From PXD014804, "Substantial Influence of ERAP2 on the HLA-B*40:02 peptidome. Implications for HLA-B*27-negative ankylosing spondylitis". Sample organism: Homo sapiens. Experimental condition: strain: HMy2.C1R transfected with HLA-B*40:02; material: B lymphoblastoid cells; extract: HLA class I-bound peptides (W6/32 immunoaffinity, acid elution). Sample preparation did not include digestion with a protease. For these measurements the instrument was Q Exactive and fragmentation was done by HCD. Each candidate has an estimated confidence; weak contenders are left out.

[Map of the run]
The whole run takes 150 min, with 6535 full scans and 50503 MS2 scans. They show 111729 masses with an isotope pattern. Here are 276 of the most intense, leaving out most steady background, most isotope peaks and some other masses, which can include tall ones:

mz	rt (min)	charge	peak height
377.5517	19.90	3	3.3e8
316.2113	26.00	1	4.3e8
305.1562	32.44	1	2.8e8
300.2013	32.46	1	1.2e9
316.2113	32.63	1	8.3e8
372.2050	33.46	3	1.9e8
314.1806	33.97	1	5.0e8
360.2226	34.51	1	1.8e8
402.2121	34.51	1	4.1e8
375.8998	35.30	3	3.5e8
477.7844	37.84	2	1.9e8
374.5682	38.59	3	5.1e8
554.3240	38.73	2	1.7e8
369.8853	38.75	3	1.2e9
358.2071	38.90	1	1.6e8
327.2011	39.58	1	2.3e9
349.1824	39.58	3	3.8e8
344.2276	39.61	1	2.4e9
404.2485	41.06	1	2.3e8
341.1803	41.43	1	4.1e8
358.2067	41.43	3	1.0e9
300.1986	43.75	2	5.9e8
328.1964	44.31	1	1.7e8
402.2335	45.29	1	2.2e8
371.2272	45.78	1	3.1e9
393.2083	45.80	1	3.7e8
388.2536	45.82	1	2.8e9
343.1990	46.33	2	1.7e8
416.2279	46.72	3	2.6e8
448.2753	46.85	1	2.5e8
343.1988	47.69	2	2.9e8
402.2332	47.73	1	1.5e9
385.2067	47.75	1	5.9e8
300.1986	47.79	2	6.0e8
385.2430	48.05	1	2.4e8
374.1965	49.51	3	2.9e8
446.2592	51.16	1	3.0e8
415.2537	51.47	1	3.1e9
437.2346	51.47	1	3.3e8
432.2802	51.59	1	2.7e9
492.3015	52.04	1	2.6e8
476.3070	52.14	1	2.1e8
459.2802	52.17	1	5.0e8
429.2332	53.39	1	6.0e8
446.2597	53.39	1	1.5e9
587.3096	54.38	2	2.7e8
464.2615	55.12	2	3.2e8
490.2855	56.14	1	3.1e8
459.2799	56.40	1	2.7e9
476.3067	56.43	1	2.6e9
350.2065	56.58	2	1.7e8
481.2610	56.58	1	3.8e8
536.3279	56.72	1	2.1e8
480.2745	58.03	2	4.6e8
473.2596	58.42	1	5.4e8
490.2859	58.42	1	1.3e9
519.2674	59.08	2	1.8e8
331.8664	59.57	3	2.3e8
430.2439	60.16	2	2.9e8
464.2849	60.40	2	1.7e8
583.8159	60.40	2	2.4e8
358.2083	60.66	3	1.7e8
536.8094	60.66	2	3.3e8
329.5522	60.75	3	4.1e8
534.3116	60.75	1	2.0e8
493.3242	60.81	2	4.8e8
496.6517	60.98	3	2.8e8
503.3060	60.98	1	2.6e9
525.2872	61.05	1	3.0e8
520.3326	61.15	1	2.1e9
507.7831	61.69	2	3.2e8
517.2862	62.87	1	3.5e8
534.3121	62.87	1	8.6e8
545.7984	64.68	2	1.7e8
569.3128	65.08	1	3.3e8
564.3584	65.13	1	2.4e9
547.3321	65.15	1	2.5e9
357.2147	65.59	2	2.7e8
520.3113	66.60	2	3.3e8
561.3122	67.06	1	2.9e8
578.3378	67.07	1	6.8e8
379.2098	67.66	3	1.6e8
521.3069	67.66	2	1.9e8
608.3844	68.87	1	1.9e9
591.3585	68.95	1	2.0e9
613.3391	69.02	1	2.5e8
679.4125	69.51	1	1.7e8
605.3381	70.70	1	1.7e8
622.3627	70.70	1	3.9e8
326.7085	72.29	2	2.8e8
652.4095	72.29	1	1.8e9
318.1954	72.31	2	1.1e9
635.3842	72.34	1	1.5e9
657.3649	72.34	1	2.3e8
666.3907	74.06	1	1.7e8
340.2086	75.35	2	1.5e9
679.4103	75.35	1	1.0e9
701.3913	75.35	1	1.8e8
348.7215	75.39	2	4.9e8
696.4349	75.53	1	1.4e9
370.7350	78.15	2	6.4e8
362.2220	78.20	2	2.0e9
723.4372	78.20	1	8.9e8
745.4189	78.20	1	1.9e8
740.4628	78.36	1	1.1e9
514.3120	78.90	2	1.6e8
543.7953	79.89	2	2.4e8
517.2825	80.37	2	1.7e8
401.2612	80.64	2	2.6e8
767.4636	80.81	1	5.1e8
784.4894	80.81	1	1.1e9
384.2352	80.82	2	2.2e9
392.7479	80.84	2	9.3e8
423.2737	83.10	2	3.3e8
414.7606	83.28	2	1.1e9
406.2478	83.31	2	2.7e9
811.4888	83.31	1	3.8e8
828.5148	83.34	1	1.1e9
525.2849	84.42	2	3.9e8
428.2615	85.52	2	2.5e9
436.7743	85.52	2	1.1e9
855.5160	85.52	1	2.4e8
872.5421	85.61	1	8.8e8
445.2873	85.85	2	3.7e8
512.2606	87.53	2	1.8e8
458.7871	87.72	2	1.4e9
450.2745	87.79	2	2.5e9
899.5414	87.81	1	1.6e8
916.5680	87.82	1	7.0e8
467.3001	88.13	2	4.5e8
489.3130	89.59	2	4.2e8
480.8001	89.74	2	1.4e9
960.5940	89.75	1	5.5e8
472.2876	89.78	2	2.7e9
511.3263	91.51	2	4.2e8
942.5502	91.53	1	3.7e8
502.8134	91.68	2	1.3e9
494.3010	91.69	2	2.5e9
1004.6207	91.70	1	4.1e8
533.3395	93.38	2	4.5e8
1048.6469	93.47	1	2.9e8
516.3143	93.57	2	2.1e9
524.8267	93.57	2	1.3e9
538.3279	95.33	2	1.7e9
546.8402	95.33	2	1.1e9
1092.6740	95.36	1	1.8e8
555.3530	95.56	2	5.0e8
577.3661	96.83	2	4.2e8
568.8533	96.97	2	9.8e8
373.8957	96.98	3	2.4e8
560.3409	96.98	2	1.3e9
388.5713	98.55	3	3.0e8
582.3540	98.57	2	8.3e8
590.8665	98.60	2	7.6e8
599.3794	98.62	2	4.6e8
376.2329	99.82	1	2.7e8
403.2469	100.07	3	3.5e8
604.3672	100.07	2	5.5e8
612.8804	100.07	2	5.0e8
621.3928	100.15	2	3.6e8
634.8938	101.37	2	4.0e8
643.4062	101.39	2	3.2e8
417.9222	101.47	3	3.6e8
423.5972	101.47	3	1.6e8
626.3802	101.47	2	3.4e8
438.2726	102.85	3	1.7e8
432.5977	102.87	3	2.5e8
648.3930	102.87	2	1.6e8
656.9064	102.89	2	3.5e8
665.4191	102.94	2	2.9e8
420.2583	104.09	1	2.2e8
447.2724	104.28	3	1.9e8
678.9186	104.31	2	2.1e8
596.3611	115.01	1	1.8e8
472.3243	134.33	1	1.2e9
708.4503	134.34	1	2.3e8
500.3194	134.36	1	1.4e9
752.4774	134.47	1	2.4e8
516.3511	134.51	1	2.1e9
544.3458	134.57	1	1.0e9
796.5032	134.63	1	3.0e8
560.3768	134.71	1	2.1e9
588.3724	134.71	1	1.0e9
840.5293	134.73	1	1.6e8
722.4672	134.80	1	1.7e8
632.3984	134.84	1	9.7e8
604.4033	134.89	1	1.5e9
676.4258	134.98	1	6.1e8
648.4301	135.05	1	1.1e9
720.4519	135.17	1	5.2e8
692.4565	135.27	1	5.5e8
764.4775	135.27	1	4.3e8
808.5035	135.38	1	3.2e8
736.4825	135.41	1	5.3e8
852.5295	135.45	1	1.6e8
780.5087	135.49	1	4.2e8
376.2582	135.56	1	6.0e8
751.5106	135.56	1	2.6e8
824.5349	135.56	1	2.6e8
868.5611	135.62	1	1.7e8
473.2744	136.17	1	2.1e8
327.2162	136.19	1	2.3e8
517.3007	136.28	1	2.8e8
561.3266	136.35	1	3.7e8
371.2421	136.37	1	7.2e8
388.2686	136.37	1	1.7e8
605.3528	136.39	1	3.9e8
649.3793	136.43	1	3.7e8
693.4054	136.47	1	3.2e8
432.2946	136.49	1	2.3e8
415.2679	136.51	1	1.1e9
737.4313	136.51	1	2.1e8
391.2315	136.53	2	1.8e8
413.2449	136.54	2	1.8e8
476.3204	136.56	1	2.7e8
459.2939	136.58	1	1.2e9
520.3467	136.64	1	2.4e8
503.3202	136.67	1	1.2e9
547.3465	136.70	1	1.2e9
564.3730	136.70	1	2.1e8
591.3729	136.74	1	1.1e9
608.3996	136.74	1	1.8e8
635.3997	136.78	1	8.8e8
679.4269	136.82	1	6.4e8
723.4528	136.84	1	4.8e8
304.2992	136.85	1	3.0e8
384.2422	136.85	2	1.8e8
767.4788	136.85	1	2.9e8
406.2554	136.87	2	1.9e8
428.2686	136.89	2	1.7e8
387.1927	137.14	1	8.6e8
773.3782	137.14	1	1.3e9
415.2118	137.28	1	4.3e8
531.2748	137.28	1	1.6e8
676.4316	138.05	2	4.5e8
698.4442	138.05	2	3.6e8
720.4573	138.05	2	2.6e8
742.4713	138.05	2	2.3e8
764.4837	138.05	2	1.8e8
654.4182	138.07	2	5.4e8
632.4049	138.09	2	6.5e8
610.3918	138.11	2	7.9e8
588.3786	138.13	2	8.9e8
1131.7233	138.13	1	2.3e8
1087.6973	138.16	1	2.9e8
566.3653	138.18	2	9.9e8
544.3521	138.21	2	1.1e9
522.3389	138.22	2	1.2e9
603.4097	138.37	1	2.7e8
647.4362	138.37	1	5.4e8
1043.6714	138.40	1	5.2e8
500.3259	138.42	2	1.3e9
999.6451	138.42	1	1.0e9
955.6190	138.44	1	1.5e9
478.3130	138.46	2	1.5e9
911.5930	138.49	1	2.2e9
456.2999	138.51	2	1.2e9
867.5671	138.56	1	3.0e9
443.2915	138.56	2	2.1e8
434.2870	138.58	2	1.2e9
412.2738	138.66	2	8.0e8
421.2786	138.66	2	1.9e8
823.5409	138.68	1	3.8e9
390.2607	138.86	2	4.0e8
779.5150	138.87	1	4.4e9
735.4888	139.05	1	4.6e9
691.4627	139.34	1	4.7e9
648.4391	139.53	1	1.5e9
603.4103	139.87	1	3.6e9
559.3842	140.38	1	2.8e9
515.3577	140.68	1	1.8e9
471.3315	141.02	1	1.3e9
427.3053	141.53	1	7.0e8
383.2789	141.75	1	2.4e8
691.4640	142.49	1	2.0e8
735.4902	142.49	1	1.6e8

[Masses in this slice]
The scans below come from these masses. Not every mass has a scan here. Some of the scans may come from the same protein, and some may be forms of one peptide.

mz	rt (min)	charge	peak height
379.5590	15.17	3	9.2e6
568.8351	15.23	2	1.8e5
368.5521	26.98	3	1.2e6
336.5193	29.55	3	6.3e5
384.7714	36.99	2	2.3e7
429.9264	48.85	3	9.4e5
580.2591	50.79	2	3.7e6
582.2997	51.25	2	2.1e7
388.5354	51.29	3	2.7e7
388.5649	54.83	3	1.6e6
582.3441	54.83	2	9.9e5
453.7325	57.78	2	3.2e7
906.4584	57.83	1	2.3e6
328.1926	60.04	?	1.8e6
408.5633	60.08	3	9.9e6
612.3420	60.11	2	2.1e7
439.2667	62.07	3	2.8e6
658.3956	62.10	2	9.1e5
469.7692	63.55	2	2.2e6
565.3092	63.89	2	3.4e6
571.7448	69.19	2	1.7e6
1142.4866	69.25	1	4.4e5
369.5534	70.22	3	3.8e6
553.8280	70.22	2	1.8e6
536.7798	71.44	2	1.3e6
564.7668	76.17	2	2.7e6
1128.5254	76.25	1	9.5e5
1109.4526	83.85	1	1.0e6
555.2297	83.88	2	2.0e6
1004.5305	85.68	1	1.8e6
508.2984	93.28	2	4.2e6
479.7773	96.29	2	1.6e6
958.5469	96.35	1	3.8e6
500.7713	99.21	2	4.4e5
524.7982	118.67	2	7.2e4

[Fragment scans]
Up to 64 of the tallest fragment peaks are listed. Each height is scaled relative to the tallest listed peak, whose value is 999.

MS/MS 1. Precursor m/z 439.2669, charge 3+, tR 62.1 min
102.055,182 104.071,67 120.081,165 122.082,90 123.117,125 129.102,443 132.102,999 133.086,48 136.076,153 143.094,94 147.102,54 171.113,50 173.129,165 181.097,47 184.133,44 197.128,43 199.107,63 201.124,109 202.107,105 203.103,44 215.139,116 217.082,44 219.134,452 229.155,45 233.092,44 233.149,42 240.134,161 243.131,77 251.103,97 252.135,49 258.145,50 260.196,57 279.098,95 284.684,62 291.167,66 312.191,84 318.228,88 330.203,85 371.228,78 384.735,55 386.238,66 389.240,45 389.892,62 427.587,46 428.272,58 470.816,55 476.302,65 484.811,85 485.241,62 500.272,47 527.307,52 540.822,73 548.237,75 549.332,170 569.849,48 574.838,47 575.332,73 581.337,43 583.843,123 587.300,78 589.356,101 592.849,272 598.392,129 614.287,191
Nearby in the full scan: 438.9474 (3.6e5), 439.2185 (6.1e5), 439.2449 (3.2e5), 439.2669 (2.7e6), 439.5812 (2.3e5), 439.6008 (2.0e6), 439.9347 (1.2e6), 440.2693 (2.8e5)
Suggested sequence: KEKLVKEIESL
Certainty: high
From: Golgin subfamily B member 1 (GOLGB1, Q14789)
Peak annotations: 102.055 (E immonium) | 132.102 (y1) | 201.124 (y2-H2O) | 217.082 (internal ES) | 219.134 (y2) | 240.134 (b2-H2O) | 258.145 (b2) | 371.228 (internal EKL) | 386.238 (b3) | 428.272 (b7^2+) | 476.302 (b8-NH3^2+) | 484.811 (b8^2+) | 500.272 (internal KEIE) | 540.822 (b9-NH3^2+) | 549.332 (b9^2+) | 583.843 (b10-H2O^2+) | 592.849 (b10^2+) | 598.392 (b5)

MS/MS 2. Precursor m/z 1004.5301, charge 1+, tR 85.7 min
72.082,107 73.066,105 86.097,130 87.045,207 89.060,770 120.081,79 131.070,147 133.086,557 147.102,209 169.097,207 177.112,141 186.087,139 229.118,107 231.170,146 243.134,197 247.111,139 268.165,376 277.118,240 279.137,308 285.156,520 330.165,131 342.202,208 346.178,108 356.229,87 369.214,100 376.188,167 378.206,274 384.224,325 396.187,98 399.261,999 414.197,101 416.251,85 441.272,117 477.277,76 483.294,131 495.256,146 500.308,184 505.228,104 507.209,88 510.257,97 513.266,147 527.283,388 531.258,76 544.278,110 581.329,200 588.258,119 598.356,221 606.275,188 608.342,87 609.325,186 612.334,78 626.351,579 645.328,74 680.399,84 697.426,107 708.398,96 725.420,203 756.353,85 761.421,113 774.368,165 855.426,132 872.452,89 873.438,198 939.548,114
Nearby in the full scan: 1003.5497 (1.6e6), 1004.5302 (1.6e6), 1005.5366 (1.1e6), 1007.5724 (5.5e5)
Suggested sequence: FEVETPAVL
Certainty: high
From: Cyclin-G-associated kinase (GAK, O14976)
Peak annotations: 72.082 (V immonium) | 86.097 (L/I immonium) | 120.081 (F immonium) | 231.170 (y2) | 268.165 (internal PAV) | 277.118 (b2) | 330.165 (internal VET) | 369.214 (internal TPAV) | 376.188 (b3) | 399.261 (y4) | 500.308 (y5) | 505.228 (b4) | 606.275 (b5) | 756.353 (b7-H2O) | 774.368 (b7) | 855.426 (b8-H2O) | 873.438 (b8)
Probable second peptide in the scan: LEVGQVVM[Oxidation]L/1 at m/z 1003.55, with 243.134 (b2) | 279.137 (y2) | 342.202 (b3) | 378.206 (y3) | 477.277 (y4) | 527.283 (b5) | 626.351 (b6) | 725.420 (b7) | 761.421 (y7) | 872.452 (b8)

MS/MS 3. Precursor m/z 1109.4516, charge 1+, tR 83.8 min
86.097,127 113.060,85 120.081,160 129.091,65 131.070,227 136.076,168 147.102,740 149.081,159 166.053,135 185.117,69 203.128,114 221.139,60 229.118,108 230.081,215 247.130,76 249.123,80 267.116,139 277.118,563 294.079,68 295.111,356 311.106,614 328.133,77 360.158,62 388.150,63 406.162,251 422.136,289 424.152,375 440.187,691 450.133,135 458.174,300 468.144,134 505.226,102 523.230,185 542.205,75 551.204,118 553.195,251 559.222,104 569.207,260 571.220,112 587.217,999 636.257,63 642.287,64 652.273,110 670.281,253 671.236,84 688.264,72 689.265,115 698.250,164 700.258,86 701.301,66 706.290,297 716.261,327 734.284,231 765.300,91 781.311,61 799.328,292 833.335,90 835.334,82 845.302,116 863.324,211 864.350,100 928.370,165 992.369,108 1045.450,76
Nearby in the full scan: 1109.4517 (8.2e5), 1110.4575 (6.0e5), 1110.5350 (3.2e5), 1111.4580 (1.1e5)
Suggested sequence: FEYM[Oxidation]FEEV
Certainty: high
From: Eukaryotic translation initiation factor 3 subunit H (EIF3H, O15372)
Peak annotations: 120.081 (F immonium) | 136.076 (Y immonium) | 229.118 (y2-H2O) | 247.130 (y2) | 249.123 (a2) | 277.118 (b2) | 388.150 (internal FEE-H2O) | 406.162 (internal FEE) | 424.152 (internal M[Oxidation]FE) | 440.187 (b3) | 458.174 (internal YM[Oxidation]F) | 505.226 (y4-H2O) | 523.230 (y4) | 553.195 (internal M[Oxidation]FEE) | 559.222 (a4) | 569.207 (b4-H2O) | 587.217 (b4) | 652.273 (y5-H2O) | 670.281 (y5) | 706.290 (a5) | 716.261 (b5-H2O) | 734.284 (b5) | 799.328 (b6-CH4SO) | 833.335 (y6) | 835.334 (a6) | 845.302 (b6-H2O) | 863.324 (b6) | 928.370 (b7-CH4SO) | 992.369 (b7) | 1045.450 (precursor-CH4SO)

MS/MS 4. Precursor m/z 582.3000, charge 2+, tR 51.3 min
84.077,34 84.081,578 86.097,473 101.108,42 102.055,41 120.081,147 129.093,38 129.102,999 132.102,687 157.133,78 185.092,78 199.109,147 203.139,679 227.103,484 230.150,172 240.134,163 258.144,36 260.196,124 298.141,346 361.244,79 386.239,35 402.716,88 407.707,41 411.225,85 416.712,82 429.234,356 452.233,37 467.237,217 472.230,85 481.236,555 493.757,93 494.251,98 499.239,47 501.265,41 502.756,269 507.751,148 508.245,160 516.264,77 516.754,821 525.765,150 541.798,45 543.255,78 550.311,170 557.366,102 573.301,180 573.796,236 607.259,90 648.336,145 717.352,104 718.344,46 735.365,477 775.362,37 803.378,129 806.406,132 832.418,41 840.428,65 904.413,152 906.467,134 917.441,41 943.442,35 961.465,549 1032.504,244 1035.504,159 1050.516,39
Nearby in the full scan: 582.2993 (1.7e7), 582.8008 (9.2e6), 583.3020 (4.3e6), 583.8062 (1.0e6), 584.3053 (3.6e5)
Suggested sequence: KEKDFSPEAL
Certainty: high
From: Eukaryotic translation initiation factor 3 subunit H (EIF3H, O15372)
Peak annotations: 84.081 (K-NH3 immonium) | 86.097 (L/I immonium) | 101.108 (a1) | 102.055 (E immonium) | 120.081 (F immonium) | 132.102 (y1) | 185.092 (internal SP) | 199.109 (internal PE-CO) | 203.139 (y2) | 227.103 (internal PE) | 230.150 (a2) | 240.134 (b2-H2O) | 258.144 (b2) | 298.141 (internal PEA) | 386.239 (b3) | 407.707 (b7-H2O^2+) | 411.225 (y4-H2O) | 416.712 (b7^2+) | 429.234 (y4) | 472.230 (b8-H2O^2+) | 481.236 (b8^2+) | 501.265 (b4) | 507.751 (b9-H2O^2+) | 508.245 (b9-NH3^2+) | 516.264 (y5) | 516.754 (b9^2+) | 573.301 (precursor-H2O^2+) | 573.796 (precursor-NH3^2+) | 648.336 (b5) | 717.352 (b6-H2O) | 718.344 (b6-NH3) | 735.365 (b6) | 832.418 (b7) | 906.467 (y8) | 943.442 (b8-H2O) | 961.465 (b8) | 1032.504 (b9) | 1035.504 (y9)

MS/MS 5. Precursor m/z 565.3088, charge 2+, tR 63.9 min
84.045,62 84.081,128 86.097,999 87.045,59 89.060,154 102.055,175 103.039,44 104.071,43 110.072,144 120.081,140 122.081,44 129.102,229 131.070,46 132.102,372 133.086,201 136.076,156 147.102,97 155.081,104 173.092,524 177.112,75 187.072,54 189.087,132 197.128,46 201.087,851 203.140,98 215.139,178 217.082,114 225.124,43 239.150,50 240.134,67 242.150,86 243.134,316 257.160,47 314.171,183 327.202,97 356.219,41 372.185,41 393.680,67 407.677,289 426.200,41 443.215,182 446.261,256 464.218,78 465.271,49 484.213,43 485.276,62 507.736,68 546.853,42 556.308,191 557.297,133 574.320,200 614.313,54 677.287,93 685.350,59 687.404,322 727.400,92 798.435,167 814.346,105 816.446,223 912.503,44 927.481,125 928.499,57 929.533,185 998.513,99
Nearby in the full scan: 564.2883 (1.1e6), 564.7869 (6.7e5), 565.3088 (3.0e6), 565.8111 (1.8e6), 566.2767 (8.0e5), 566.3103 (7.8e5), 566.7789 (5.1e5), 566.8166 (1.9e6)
Suggested sequence: AELEIQKDAL
Certainty: high
From: Adenine phosphoribosyltransferase (APRT, P07741)
Peak annotations: 84.045 (E-H2O immonium) | 84.081 (K-NH3 immonium) | 86.097 (L/I immonium) | 102.055 (E immonium) | 132.102 (y1) | 173.092 (a2) | 187.072 (internal DA) | 201.087 (b2) | 203.140 (y2) | 215.139 (internal EL-CO) | 225.124 (internal EL-H2O) | 242.150 (internal IQ) | 243.134 (internal EL) | 257.160 (internal QK) | 314.171 (b3) | 356.219 (internal LEI) | 443.215 (b4) | 446.261 (y4) | 465.271 (y8^2+) | 557.297 (y5-NH3) | 574.320 (y5) | 687.404 (y6) | 798.435 (y7-H2O) | 816.446 (y7) | 912.503 (y8-NH3) | 927.481 (b8) | 929.533 (y8) | 998.513 (b9)

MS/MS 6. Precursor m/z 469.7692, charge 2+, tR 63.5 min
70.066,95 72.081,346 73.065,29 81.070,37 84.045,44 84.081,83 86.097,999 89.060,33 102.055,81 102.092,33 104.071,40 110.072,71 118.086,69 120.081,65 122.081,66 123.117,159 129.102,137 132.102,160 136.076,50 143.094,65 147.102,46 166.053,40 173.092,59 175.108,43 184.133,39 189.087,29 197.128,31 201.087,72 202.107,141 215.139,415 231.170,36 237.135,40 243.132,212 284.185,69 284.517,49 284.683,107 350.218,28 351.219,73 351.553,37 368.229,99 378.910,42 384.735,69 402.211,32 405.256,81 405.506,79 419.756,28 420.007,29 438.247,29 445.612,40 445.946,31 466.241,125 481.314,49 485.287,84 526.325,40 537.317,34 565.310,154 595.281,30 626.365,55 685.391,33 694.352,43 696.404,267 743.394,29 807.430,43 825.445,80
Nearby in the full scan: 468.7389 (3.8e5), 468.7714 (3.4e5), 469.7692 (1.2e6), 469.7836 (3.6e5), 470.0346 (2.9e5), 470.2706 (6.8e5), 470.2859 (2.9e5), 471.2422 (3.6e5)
Suggested sequence: LESQLHVL
Certainty: high
From: TRAF3-interacting JNK-activating modulator (TRAF3IP3, Q9Y228)
Peak annotations: 72.081 (V immonium) | 84.045 (E-H2O immonium) | 86.097 (L/I immonium) | 102.055 (E immonium) | 110.072 (H immonium) | 132.102 (y1) | 215.139 (a2) | 231.170 (y2) | 237.135 (internal HV) | 243.132 (b2) | 350.218 (y3-H2O) | 368.229 (y3) | 466.241 (internal SQLH) | 481.314 (y4) | 696.404 (y6) | 807.430 (b7) | 825.445 (y7)

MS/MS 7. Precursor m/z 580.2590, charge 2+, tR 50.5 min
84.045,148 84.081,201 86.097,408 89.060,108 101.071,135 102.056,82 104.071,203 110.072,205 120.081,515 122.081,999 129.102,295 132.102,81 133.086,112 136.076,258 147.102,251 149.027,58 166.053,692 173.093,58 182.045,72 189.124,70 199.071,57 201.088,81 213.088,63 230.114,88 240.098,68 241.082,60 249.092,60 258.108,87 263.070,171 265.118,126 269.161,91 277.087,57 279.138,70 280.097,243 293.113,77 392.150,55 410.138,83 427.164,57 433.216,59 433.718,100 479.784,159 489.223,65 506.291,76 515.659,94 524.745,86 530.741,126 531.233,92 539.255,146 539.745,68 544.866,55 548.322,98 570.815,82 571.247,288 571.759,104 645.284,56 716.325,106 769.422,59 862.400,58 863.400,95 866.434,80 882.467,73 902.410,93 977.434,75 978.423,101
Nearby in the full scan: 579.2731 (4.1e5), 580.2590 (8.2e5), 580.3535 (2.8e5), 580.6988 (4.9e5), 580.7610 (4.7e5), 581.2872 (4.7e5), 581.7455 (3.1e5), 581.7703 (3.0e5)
Suggested sequence: QEFKEAFNM[Oxidation]
Certainty: high
From: Myosin regulatory light polypeptide 9 (MYL9, P24844) (or a close relative)
Peak annotations: 84.045 (E-H2O immonium) | 84.081 (K-NH3 immonium) | 101.071 (a1) | 102.056 (E immonium) | 120.081 (F immonium) | 166.053 (y1) | 230.114 (a2) | 240.098 (b2-H2O) | 241.082 (b2-NH3) | 258.108 (b2) | 263.070 (y2-NH3) | 280.097 (y2) | 410.138 (y3-NH3) | 427.164 (y3) | 489.223 (b8-NH3^2+) | 645.284 (b5-NH3) | 716.325 (b6-NH3) | 863.400 (b7-NH3) | 902.410 (y7) | 977.434 (b8-NH3)

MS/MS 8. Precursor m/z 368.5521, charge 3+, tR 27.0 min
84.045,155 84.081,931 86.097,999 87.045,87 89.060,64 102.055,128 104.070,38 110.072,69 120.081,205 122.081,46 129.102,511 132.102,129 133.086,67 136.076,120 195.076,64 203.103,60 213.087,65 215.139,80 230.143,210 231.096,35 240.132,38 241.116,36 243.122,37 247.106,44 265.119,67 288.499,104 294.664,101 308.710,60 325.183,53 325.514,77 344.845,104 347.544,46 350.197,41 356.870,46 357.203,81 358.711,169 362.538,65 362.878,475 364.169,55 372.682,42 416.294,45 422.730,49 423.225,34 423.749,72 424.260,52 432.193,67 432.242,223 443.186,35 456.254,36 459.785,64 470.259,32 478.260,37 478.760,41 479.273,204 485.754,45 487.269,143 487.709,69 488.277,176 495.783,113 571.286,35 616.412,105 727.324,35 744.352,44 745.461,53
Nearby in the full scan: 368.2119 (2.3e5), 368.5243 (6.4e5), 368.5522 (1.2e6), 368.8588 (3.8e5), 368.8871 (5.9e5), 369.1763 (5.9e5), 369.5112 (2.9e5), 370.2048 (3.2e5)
Suggested sequence: KETESLRKI
Certainty: high
From: Sodium channel and clathrin linker 1 (SCLT1, Q96NL6)
Peak annotations: 84.045 (E-H2O immonium) | 84.081 (K-NH3 immonium) | 86.097 (L/I immonium) | 102.055 (E immonium) | 132.102 (y1) | 240.132 (b2-H2O) | 241.116 (b2-NH3) | 308.710 (y5^2+) | 362.878 (precursor-NH3^3+) | 416.294 (y3) | 422.730 (b7^2+) | 423.749 (y7^2+) | 478.260 (b8-NH3^2+) | 478.760 (b8-NH3^2+ 13C) | 479.273 (y8-H2O^2+) | 488.277 (y8^2+) | 616.412 (y5) | 745.461 (y6)

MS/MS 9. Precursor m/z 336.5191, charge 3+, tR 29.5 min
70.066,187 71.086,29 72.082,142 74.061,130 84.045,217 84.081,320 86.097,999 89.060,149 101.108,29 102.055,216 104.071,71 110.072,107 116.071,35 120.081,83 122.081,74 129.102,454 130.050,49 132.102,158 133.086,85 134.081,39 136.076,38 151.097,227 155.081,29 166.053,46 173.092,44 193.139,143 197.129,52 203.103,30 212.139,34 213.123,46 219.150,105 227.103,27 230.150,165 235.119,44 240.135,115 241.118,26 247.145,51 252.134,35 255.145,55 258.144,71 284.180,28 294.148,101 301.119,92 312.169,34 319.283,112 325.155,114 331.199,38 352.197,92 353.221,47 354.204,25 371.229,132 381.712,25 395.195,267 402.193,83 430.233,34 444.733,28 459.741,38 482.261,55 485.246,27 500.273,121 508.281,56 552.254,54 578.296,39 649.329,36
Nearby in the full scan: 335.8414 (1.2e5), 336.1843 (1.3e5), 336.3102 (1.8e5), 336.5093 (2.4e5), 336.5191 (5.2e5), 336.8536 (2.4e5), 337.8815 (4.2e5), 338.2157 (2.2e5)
Suggested sequence: KELEITKM[Oxidation]
Certainty: high
From: Golgin subfamily B member 1 (GOLGB1, Q14789)
Peak annotations: 74.061 (T immonium) | 84.045 (E-H2O immonium) | 84.081 (K-NH3 immonium) | 86.097 (L/I immonium) | 101.108 (a1) | 102.055 (E immonium) | 166.053 (y1) | 230.150 (a2) | 240.135 (b2-H2O) | 241.118 (b2-NH3) | 258.144 (b2) | 294.148 (y2) | 331.199 (y3-CH4SO) | 353.221 (b3-H2O) | 354.204 (b3-NH3) | 371.229 (b3) | 395.195 (y3) | 482.261 (b4-H2O) | 500.273 (b4) | 508.281 (y4)

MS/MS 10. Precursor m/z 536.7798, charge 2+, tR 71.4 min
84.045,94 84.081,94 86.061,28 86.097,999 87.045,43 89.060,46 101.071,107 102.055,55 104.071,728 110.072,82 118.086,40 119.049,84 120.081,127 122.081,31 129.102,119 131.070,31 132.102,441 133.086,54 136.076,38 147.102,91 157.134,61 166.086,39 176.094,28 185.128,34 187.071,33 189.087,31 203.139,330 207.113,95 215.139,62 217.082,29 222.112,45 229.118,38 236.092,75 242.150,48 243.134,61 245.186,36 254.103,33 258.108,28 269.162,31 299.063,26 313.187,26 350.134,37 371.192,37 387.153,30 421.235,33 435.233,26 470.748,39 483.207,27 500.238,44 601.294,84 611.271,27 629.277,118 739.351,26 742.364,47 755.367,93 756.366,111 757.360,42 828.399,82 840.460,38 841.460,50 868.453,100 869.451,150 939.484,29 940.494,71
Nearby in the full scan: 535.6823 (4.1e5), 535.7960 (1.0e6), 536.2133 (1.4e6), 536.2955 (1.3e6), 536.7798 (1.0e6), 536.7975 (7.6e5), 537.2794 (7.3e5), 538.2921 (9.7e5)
Suggested sequence: LEQEELQAL
Certainty: high
From: Cell cycle progression protein 1 (CCPG1, Q9ULG6)
Peak annotations: 84.045 (E-H2O immonium) | 86.097 (L/I immonium) | 101.071 (Q immonium) | 102.055 (E immonium) | 132.102 (y1) | 185.128 (y2-H2O) | 203.139 (y2) | 215.139 (a2) | 243.134 (b2) | 313.187 (y3-H2O) | 371.192 (b3) | 387.153 (internal EQE) | 483.207 (b4-NH3) | 500.238 (b4) | 611.271 (b5-H2O) | 629.277 (b5) | 742.364 (b6)

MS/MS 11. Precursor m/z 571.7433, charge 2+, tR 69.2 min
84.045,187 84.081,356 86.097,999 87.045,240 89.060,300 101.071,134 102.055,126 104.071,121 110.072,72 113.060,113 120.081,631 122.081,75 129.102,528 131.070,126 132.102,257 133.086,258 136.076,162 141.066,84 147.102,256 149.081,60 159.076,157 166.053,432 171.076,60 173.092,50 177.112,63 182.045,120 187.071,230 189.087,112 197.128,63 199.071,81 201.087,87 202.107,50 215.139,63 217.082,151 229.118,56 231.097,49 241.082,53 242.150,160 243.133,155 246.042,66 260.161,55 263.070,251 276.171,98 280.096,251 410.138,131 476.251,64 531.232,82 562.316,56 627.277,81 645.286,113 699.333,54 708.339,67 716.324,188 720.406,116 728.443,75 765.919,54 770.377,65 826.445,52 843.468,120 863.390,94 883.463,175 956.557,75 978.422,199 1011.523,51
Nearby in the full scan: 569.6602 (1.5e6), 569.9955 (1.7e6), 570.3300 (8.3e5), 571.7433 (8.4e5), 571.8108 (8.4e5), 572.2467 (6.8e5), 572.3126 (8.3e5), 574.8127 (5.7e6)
Relative to scan 7, this peptide measures about 17.03 Da lighter. The peaks in common include scan 7's y1 and y2. Shifted by that mass: scan 7's b2 to 241.082.
Suggested sequence: [Gln->pyro-Glu]-QEFKEAFNM[Oxidation]
Certainty: high
From: Myosin regulatory light polypeptide 9 (MYL9, P24844) (or a close relative)
Peak annotations: 84.045 (a1) | 84.081 (K-NH3 immonium) | 101.071 (Q immonium) | 102.055 (E immonium) | 120.081 (F immonium) | 166.053 (y1) | 241.082 (b2) | 263.070 (y2-NH3) | 280.096 (y2) | 410.138 (y3-NH3) | 476.251 (internal FKEA) | 627.277 (b5-H2O) | 645.286 (b5) | 716.324 (b6) | 863.390 (b7)

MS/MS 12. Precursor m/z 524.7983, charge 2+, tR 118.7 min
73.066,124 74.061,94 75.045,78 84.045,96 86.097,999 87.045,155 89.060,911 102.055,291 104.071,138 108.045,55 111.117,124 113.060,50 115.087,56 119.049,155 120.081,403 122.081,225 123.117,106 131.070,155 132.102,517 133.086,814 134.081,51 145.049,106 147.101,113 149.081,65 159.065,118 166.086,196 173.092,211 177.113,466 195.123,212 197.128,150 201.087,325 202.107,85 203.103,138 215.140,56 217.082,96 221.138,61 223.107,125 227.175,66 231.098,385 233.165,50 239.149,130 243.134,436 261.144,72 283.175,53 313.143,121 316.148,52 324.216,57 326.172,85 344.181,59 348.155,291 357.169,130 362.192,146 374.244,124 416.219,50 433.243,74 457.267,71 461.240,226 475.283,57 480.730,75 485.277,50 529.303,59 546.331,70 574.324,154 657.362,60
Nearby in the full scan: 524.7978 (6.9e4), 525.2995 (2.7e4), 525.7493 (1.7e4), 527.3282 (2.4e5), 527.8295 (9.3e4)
Suggested sequence: AEFLLLTEL
Certainty: high
From: Cyclin-G-associated kinase (GAK, O14976)
Peak annotations: 74.061 (T immonium) | 84.045 (E-H2O immonium) | 86.097 (L/I immonium) | 102.055 (E immonium) | 120.081 (F immonium) | 132.102 (y1) | 173.092 (a2) | 201.087 (b2) | 243.134 (y2-H2O) | 261.144 (y2) | 344.181 (y3-H2O) | 348.155 (b3) | 362.192 (y3) | 374.244 (internal FLL) | 433.243 (a4) | 457.267 (y4-H2O) | 461.240 (b4) | 546.331 (a5) | 574.324 (b5)

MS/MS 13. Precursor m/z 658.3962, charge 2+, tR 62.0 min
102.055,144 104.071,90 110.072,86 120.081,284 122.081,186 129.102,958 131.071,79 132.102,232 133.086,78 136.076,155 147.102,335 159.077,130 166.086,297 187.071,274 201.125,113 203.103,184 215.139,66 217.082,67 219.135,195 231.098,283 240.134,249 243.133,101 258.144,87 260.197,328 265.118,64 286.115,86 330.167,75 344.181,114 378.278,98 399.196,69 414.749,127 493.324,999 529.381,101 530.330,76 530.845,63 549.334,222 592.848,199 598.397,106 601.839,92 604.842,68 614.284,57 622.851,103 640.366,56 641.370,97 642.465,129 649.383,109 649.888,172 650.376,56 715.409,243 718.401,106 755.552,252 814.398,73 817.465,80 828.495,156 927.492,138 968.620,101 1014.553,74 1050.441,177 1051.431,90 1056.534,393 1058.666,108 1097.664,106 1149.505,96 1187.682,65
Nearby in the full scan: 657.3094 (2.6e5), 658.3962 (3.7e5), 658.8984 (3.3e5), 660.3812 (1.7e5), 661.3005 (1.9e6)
Same neutral mass as scan 1, at another charge and at about the same time. The peaks in common include that scan's b2, b5, b9^2+, b10^2+, y1 and y2.
Suggested sequence: KEKLVKEIESL
Certainty: high
From: Golgin subfamily B member 1 (GOLGB1, Q14789)
Peak annotations: 102.055 (E immonium) | 132.102 (y1) | 201.125 (y2-H2O) | 219.135 (y2) | 240.134 (b2-H2O) | 258.144 (b2) | 330.167 (y3-H2O) | 549.334 (b9^2+) | 592.848 (b10^2+) | 598.397 (b5) | 649.383 (precursor-H2O^2+) | 649.888 (precursor-NH3^2+) | 718.401 (y6) | 817.465 (y7) | 968.620 (b8) | 1058.666 (y9) | 1097.664 (b9) | 1187.682 (y10)

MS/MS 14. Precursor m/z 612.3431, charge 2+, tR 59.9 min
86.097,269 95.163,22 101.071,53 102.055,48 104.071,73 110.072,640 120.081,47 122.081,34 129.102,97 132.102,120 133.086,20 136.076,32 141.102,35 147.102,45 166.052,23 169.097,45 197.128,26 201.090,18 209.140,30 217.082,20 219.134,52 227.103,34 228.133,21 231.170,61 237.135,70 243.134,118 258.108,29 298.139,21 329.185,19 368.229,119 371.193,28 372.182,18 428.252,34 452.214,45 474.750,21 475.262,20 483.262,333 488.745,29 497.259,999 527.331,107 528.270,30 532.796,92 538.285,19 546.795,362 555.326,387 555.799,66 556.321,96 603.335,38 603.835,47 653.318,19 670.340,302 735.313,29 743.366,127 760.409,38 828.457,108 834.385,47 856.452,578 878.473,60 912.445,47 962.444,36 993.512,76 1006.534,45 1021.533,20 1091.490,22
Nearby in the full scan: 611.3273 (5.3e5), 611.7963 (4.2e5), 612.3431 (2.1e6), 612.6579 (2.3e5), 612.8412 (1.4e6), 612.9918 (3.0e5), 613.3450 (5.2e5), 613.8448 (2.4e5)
Against scan 6, this peptide measures about 285.15 Da heavier. The peaks in common include scan 6's y1, y2 and y3.
Suggested sequence: RELESQLHVL
Certainty: high
From: TRAF3-interacting JNK-activating modulator (TRAF3IP3, Q9Y228)
Peak annotations: 86.097 (L/I immonium) | 101.071 (Q immonium) | 102.055 (E immonium) | 110.072 (H immonium) | 132.102 (y1) | 209.140 (internal HV-CO) | 217.082 (internal ES) | 231.170 (y2) | 237.135 (internal HV) | 243.134 (internal EL) | 368.229 (y3) | 488.745 (b8-NH3^2+) | 497.259 (b8^2+) | 538.285 (b9-NH3^2+) | 546.795 (b9^2+) | 603.335 (precursor-H2O^2+) | 603.835 (precursor-H2O^2+ 13C) | 743.366 (b6) | 828.457 (a7) | 856.452 (b7) | 993.512 (b8)
Probable second peptide in the scan: REVGIPPEQSL/2 at m/z 612.84, with 219.134 (y2) | 555.326 (b5) | 670.340 (y6) | 878.473 (b8) | 1006.534 (b9)

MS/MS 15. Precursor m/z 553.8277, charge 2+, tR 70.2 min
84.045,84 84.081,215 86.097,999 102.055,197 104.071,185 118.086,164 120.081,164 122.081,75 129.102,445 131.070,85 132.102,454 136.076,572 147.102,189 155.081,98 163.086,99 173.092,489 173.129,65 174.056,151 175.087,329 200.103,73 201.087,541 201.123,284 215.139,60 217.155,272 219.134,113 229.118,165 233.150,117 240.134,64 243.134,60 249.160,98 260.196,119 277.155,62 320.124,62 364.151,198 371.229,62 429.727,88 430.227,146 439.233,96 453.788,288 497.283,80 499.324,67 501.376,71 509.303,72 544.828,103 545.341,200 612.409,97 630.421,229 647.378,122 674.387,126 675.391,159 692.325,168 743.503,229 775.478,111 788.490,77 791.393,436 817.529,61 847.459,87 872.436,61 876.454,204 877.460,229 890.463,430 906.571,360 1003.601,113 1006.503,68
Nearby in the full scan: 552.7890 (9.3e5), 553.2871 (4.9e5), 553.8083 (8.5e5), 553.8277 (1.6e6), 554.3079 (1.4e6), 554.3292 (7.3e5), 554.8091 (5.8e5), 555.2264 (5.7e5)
Suggested sequence: AEYLEKLKL
Certainty: high
From: Diphosphoinositol polyphosphate phosphohydrolase 2 (NUDT4, Q9NZJ9) (or a close relative)
Peak annotations: 84.045 (E-H2O immonium) | 84.081 (K-NH3 immonium) | 86.097 (L/I immonium) | 102.055 (E immonium) | 132.102 (y1) | 136.076 (Y immonium) | 173.092 (a2) | 201.087 (b2) | 215.139 (internal LE-CO) | 243.134 (internal LE) | 249.160 (internal YL-CO) | 260.196 (y2) | 277.155 (internal YL) | 364.151 (b3) | 371.229 (internal LEK) | 453.788 (y7^2+) | 499.324 (internal EKLK) | 501.376 (y4) | 509.303 (y8-H2O^2+) | 544.828 (precursor-H2O^2+) | 612.409 (y5-H2O) | 630.421 (y5) | 743.503 (y6) | 847.459 (b7) | 906.571 (y7)

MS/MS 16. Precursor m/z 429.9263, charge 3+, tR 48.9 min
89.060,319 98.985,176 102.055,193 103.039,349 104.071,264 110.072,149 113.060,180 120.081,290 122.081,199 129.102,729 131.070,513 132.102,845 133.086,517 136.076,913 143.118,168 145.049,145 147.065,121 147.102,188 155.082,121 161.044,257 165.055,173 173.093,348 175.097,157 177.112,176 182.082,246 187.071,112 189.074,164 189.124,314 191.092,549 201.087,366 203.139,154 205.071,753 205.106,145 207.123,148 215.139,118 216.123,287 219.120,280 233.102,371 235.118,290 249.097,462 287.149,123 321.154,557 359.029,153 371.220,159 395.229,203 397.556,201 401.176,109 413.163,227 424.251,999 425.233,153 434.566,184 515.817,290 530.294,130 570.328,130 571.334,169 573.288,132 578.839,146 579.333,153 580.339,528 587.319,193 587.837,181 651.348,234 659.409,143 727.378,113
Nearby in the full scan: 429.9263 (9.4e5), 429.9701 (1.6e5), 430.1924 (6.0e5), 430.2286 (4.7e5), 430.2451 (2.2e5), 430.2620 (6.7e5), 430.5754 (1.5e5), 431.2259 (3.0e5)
Against scan 8, this peptide measures about 184.12 Da heavier. The peaks in common include that scan's y1. Moved by the same mass, divided by the ion's charge: scan 8's y7^2+ to 515.817 (y9^2+ here), y8^2+ to 580.339 (y10^2+ here).
Suggested sequence: KETESLRKIAL
Certainty: fairly high
From: Sodium channel and clathrin linker 1 (SCLT1, Q96NL6)
Peak annotations: 102.055 (E immonium) | 132.102 (y1) | 203.139 (y2) | 424.251 (precursor-NH3^3+) | 515.817 (y9^2+) | 570.328 (b10-NH3^2+) | 571.334 (y10-H2O^2+) | 578.839 (b10^2+) | 580.339 (y10^2+)

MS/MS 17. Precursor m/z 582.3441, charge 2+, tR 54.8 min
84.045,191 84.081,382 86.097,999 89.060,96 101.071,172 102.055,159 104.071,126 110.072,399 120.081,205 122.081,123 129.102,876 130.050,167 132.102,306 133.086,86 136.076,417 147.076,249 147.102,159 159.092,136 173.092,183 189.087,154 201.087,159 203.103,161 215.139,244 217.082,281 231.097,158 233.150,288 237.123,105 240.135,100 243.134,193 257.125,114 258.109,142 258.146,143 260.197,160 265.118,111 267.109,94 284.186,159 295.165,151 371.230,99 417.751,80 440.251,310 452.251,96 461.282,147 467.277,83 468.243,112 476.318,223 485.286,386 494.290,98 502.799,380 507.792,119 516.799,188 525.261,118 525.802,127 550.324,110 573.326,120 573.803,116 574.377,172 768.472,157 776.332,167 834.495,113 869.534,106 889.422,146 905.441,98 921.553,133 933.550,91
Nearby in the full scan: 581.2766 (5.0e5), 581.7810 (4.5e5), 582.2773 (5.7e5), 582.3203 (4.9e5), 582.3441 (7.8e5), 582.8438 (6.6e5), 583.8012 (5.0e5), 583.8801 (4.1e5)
Suggested sequence: LEKRIQTYL
Certainty: high
From: UMP-CMP kinase (CMPK1, P30085)
Peak annotations: 84.045 (E-H2O immonium) | 84.081 (K-NH3 immonium) | 86.097 (L/I immonium) | 101.071 (Q immonium) | 102.055 (E immonium) | 132.102 (y1) | 136.076 (Y immonium) | 215.139 (a2) | 243.134 (b2) | 295.165 (y2) | 371.230 (b3) | 461.282 (y7^2+) | 507.792 (b8-H2O^2+) | 516.799 (b8^2+) | 525.802 (y8^2+) | 768.472 (b6) | 921.553 (y7)

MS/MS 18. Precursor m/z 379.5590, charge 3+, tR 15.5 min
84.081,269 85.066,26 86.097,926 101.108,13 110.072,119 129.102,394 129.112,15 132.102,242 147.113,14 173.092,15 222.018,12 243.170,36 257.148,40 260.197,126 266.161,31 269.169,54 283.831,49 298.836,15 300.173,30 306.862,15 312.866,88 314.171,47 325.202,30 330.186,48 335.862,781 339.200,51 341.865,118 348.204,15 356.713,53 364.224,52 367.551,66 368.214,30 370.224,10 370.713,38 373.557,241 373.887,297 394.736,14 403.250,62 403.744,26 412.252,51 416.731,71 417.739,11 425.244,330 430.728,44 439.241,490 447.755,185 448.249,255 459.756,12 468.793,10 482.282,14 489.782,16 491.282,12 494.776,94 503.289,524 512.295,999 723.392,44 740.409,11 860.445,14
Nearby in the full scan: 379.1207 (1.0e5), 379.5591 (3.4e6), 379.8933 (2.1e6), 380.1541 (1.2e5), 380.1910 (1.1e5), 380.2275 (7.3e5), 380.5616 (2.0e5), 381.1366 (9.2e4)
Suggested sequence: AERRNIHKL
Certainty: high
From: Proteasome subunit alpha type-4 (PSMA4, P25789)
Peak annotations: 84.081 (K-NH3 immonium) | 86.097 (L/I immonium) | 101.108 (K immonium) | 110.072 (H immonium) | 129.112 (R immonium) | 132.102 (y1) | 173.092 (a2) | 243.170 (y2-NH3) | 257.148 (b4^2+) | 260.197 (y2) | 266.161 (internal HK) | 312.866 (y7^3+) | 314.171 (b5^2+) | 370.713 (b6^2+) | 373.557 (precursor-H2O^3+) | 373.887 (precursor-NH3^3+) | 430.728 (b7-NH3^2+) | 439.241 (b7^2+) | 468.793 (y7^2+) | 494.776 (b8-NH3^2+) | 503.289 (b8^2+) | 723.392 (b6-NH3) | 740.409 (b6) | 860.445 (b7-NH3)

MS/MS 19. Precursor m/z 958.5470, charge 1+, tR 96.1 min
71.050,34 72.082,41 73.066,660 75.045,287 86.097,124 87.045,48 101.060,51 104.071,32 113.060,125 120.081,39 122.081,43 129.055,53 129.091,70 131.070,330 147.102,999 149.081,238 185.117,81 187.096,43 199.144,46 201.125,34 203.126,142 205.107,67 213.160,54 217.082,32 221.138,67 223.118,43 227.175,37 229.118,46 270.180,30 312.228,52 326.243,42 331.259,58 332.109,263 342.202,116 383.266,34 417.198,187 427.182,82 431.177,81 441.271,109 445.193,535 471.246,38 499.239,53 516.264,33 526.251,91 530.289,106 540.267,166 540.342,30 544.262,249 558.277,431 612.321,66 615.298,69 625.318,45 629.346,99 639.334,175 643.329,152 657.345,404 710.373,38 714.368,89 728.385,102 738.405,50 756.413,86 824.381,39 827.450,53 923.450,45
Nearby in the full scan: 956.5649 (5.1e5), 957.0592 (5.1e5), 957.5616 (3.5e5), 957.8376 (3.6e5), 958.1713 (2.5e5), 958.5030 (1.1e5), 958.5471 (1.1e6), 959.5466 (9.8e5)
Suggested sequence: SEDIIVVAL
Certainty: high
From: Tyrosine-protein kinase HCK (HCK, P08631)
Peak annotations: 72.082 (V immonium) | 86.097 (L/I immonium) | 217.082 (b2) | 270.180 (internal VVA) | 312.228 (internal IVV) | 326.243 (internal IIV) | 332.109 (b3) | 342.202 (internal DII) | 383.266 (y4-H2O) | 417.198 (a4) | 427.182 (b4-H2O) | 441.271 (internal DIIV) | 445.193 (b4) | 471.246 (internal EDII) | 540.267 (b5-H2O) | 558.277 (b5) | 629.346 (a6) | 639.334 (b6-H2O) | 657.345 (b6) | 738.405 (b7-H2O) | 756.413 (b7) | 827.450 (b8)

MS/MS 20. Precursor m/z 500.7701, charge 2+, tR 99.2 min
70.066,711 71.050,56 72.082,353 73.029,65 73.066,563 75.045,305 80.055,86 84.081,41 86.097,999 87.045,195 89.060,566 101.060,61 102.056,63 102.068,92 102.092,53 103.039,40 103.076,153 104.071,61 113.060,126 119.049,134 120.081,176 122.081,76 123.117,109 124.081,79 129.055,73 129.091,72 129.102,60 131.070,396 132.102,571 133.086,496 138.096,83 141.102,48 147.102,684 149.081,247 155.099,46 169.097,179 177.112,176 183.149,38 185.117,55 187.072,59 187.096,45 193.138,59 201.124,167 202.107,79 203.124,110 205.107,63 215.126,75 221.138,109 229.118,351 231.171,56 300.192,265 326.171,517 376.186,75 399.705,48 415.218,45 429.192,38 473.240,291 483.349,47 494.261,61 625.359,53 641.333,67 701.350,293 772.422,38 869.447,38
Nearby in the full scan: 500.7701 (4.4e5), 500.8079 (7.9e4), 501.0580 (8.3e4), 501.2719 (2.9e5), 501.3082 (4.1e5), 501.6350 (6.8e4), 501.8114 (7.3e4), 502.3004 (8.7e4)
Suggested sequence: VEFPLDPAL
Certainty: high
From: Pre-mRNA-splicing factor ATP-dependent RNA helicase PRP16 (DHX38, Q92620)
Peak annotations: 70.066 (P immonium) | 72.082 (V immonium) | 86.097 (L/I immonium) | 102.056 (E immonium) | 120.081 (F immonium) | 132.102 (y1) | 201.124 (a2) | 229.118 (b2) | 300.192 (y3) | 326.171 (internal PLD) | 376.186 (b3) | 415.218 (y4) | 473.240 (b4) | 494.261 (internal PLDPA) | 625.359 (y6) | 701.350 (b6) | 772.422 (y7) | 869.447 (b8)

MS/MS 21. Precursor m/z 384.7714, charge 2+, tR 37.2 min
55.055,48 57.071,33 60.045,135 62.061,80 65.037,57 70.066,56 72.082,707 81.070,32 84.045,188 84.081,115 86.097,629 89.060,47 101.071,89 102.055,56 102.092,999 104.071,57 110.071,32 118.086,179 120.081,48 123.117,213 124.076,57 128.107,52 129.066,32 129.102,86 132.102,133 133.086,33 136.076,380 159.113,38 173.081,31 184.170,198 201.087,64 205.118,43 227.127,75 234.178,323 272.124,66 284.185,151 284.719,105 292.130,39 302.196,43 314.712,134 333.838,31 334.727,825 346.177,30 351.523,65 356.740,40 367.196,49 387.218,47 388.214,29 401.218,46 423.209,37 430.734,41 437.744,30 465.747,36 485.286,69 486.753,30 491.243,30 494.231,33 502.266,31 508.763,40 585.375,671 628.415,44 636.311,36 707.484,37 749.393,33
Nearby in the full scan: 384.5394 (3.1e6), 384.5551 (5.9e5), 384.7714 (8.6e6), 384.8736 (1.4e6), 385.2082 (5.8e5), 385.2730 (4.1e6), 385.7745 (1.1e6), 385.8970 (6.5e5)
Suggested sequence: none found

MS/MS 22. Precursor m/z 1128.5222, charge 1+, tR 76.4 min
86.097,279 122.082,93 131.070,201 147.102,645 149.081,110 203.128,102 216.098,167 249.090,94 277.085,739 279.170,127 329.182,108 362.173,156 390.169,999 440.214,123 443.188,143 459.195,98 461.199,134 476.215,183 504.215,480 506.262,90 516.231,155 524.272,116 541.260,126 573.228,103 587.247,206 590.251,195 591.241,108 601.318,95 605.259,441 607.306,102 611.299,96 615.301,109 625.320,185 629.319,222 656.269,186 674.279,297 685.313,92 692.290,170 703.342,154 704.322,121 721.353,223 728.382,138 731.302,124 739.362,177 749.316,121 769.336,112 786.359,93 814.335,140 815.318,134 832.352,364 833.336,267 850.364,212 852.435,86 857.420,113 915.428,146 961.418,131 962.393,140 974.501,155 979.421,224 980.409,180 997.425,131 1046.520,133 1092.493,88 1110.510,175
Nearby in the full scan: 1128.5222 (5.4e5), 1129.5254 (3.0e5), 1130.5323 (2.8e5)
Suggested sequence: M[Oxidation]EINTSGTFL
Certainty: high
From: DNA replication complex GINS protein PSF2 (GINS2, Q9Y248)
Peak annotations: 86.097 (L/I immonium) | 216.098 (internal NT) | 249.090 (a2) | 277.085 (b2) | 279.170 (y2) | 329.182 (internal INT) | 362.173 (a3) | 390.169 (b3) | 440.214 (b4-CH4SO) | 476.215 (a4) | 504.215 (b4) | 506.262 (y5-H2O) | 524.272 (y5) | 541.260 (b5-CH4SO) | 587.247 (b5-H2O) | 605.259 (b5) | 607.306 (y6-H2O) | 625.320 (y6) | 674.279 (b6-H2O) | 685.313 (b7-CH4SO) | 692.290 (b6) | 721.353 (y7-H2O) | 731.302 (b7-H2O) | 739.362 (y7) | 749.316 (b7) | 786.359 (b8-CH4SO) | 832.352 (b8-H2O) | 833.336 (b8-NH3) | 850.364 (b8) | 852.435 (y8) | 979.421 (b9-H2O) | 980.409 (b9-NH3) | 997.425 (b9) | 1110.510 (precursor-H2O)

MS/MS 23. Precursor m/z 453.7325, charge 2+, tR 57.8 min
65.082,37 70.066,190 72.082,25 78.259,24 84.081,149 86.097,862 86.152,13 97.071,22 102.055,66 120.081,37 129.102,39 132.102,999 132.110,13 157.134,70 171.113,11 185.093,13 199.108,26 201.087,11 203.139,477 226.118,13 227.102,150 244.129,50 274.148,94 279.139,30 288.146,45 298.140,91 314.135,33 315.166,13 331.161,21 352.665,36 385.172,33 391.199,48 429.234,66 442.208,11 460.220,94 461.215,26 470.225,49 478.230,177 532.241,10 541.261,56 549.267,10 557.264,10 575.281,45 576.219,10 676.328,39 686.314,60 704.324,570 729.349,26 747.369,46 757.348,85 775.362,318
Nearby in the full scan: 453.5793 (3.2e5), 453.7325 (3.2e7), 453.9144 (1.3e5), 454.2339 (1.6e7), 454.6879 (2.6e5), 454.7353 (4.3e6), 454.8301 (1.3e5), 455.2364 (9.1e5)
Compared with scan 4, the neutral mass is about 257.13 Da lighter. The peaks in common include scan 4's y1, y2 and y4. Moved by the same mass, divided by the ion's charge: scan 4's b4 to 244.129 (b2 here), b5 to 391.199 (b3 here), b6 to 478.230 (b4 here), b7 to 575.281 (b5 here), b7^2+ to 288.146 (b5^2+ here).
Suggested sequence: KDFSPEAL
Certainty: high
From: Eukaryotic translation initiation factor 3 subunit H (EIF3H, O15372)
Peak annotations: 70.066 (P immonium) | 84.081 (K-NH3 immonium) | 86.097 (L/I immonium) | 102.055 (E immonium) | 120.081 (F immonium) | 132.102 (y1) | 185.093 (internal SP) | 201.087 (internal EA) | 203.139 (y2) | 226.118 (b2-H2O) | 227.102 (b2-NH3) | 244.129 (b2) | 279.139 (b5-H2O^2+) | 288.146 (b5^2+) | 298.140 (internal PEA) | 314.135 (internal SPE) | 352.665 (b6^2+) | 385.172 (internal SPEA) | 391.199 (b3) | 429.234 (y4) | 460.220 (b4-H2O) | 478.230 (b4) | 575.281 (b5) | 676.328 (a6) | 686.314 (b6-H2O) | 704.324 (b6) | 747.369 (a7) | 757.348 (b7-H2O) | 775.362 (b7)

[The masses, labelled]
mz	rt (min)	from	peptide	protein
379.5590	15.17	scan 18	AERRNIHKL	PSMA4
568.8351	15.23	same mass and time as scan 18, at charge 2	AERRNIHKL	PSMA4
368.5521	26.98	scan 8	KETESLRKI	SCLT1
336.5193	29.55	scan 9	KELEITKM[Oxidation]	GOLGB1
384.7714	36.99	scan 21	not assigned	-
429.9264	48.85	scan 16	KETESLRKIAL	SCLT1
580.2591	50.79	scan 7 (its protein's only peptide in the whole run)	QEFKEAFNM[Oxidation]	MYL9 (or a close relative) (rests on one peptide)
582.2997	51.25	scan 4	KEKDFSPEAL	EIF3H
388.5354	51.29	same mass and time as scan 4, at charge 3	KEKDFSPEAL	EIF3H
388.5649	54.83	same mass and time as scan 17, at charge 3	LEKRIQTYL	CMPK1
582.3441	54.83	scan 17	LEKRIQTYL	CMPK1
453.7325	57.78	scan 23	KDFSPEAL	EIF3H
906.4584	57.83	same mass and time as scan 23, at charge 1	KDFSPEAL	EIF3H
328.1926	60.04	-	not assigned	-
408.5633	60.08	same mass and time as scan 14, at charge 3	RELESQLHVL	TRAF3IP3
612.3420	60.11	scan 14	RELESQLHVL	TRAF3IP3
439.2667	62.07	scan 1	KEKLVKEIESL	GOLGB1
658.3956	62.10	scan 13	KEKLVKEIESL	GOLGB1
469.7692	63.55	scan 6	LESQLHVL	TRAF3IP3
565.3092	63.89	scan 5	AELEIQKDAL	APRT
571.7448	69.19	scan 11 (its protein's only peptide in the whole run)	[Gln->pyro-Glu]-QEFKEAFNM[Oxidation]	MYL9 (or a close relative) (rests on one peptide)
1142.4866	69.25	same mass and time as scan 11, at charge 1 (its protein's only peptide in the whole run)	[Gln->pyro-Glu]-QEFKEAFNM[Oxidation]	MYL9 (or a close relative) (rests on one peptide)
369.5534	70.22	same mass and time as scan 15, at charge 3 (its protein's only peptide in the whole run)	AEYLEKLKL	NUDT4 (or a close relative) (rests on one peptide)
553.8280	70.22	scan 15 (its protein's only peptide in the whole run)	AEYLEKLKL	NUDT4 (or a close relative) (rests on one peptide)
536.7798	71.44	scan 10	LEQEELQAL	CCPG1
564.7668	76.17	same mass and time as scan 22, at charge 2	M[Oxidation]EINTSGTFL	GINS2
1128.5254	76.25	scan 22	M[Oxidation]EINTSGTFL	GINS2
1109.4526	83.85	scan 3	FEYM[Oxidation]FEEV	EIF3H
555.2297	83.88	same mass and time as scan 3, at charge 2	FEYM[Oxidation]FEEV	EIF3H
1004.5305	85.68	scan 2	FEVETPAVL	GAK
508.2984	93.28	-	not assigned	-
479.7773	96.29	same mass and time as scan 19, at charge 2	SEDIIVVAL	HCK
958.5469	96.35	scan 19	SEDIIVVAL	HCK
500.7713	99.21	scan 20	VEFPLDPAL	DHX38
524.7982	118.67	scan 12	AEFLLLTEL	GAK

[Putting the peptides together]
- Scans 1, 9 and 13: 2 peptides of Golgin subfamily B member 1 (GOLGB1, Q14789). These scans cover residues 871-878 and 1583-1593 of its 3259 residues.
- Scans 2 and 12: 2 peptides of Cyclin-G-associated kinase (GAK, O14976). These scans cover residues 117-125 and 863-871 of its 1311 residues.
- Scans 3, 4 and 23: 3 peptides of Eukaryotic translation initiation factor 3 subunit H (EIF3H, O15372). These scans cover residues 178-187 and 194-201 of its 352 residues.
- Scans 6 and 14: 2 peptides of TRAF3-interacting JNK-activating modulator (TRAF3IP3, Q9Y228). These scans cover residues 337-346 of its 551 residues.
- Scans 8 and 16: 2 peptides of Sodium channel and clathrin linker 1 (SCLT1, Q96NL6). These scans cover residues 525-535 of its 688 residues.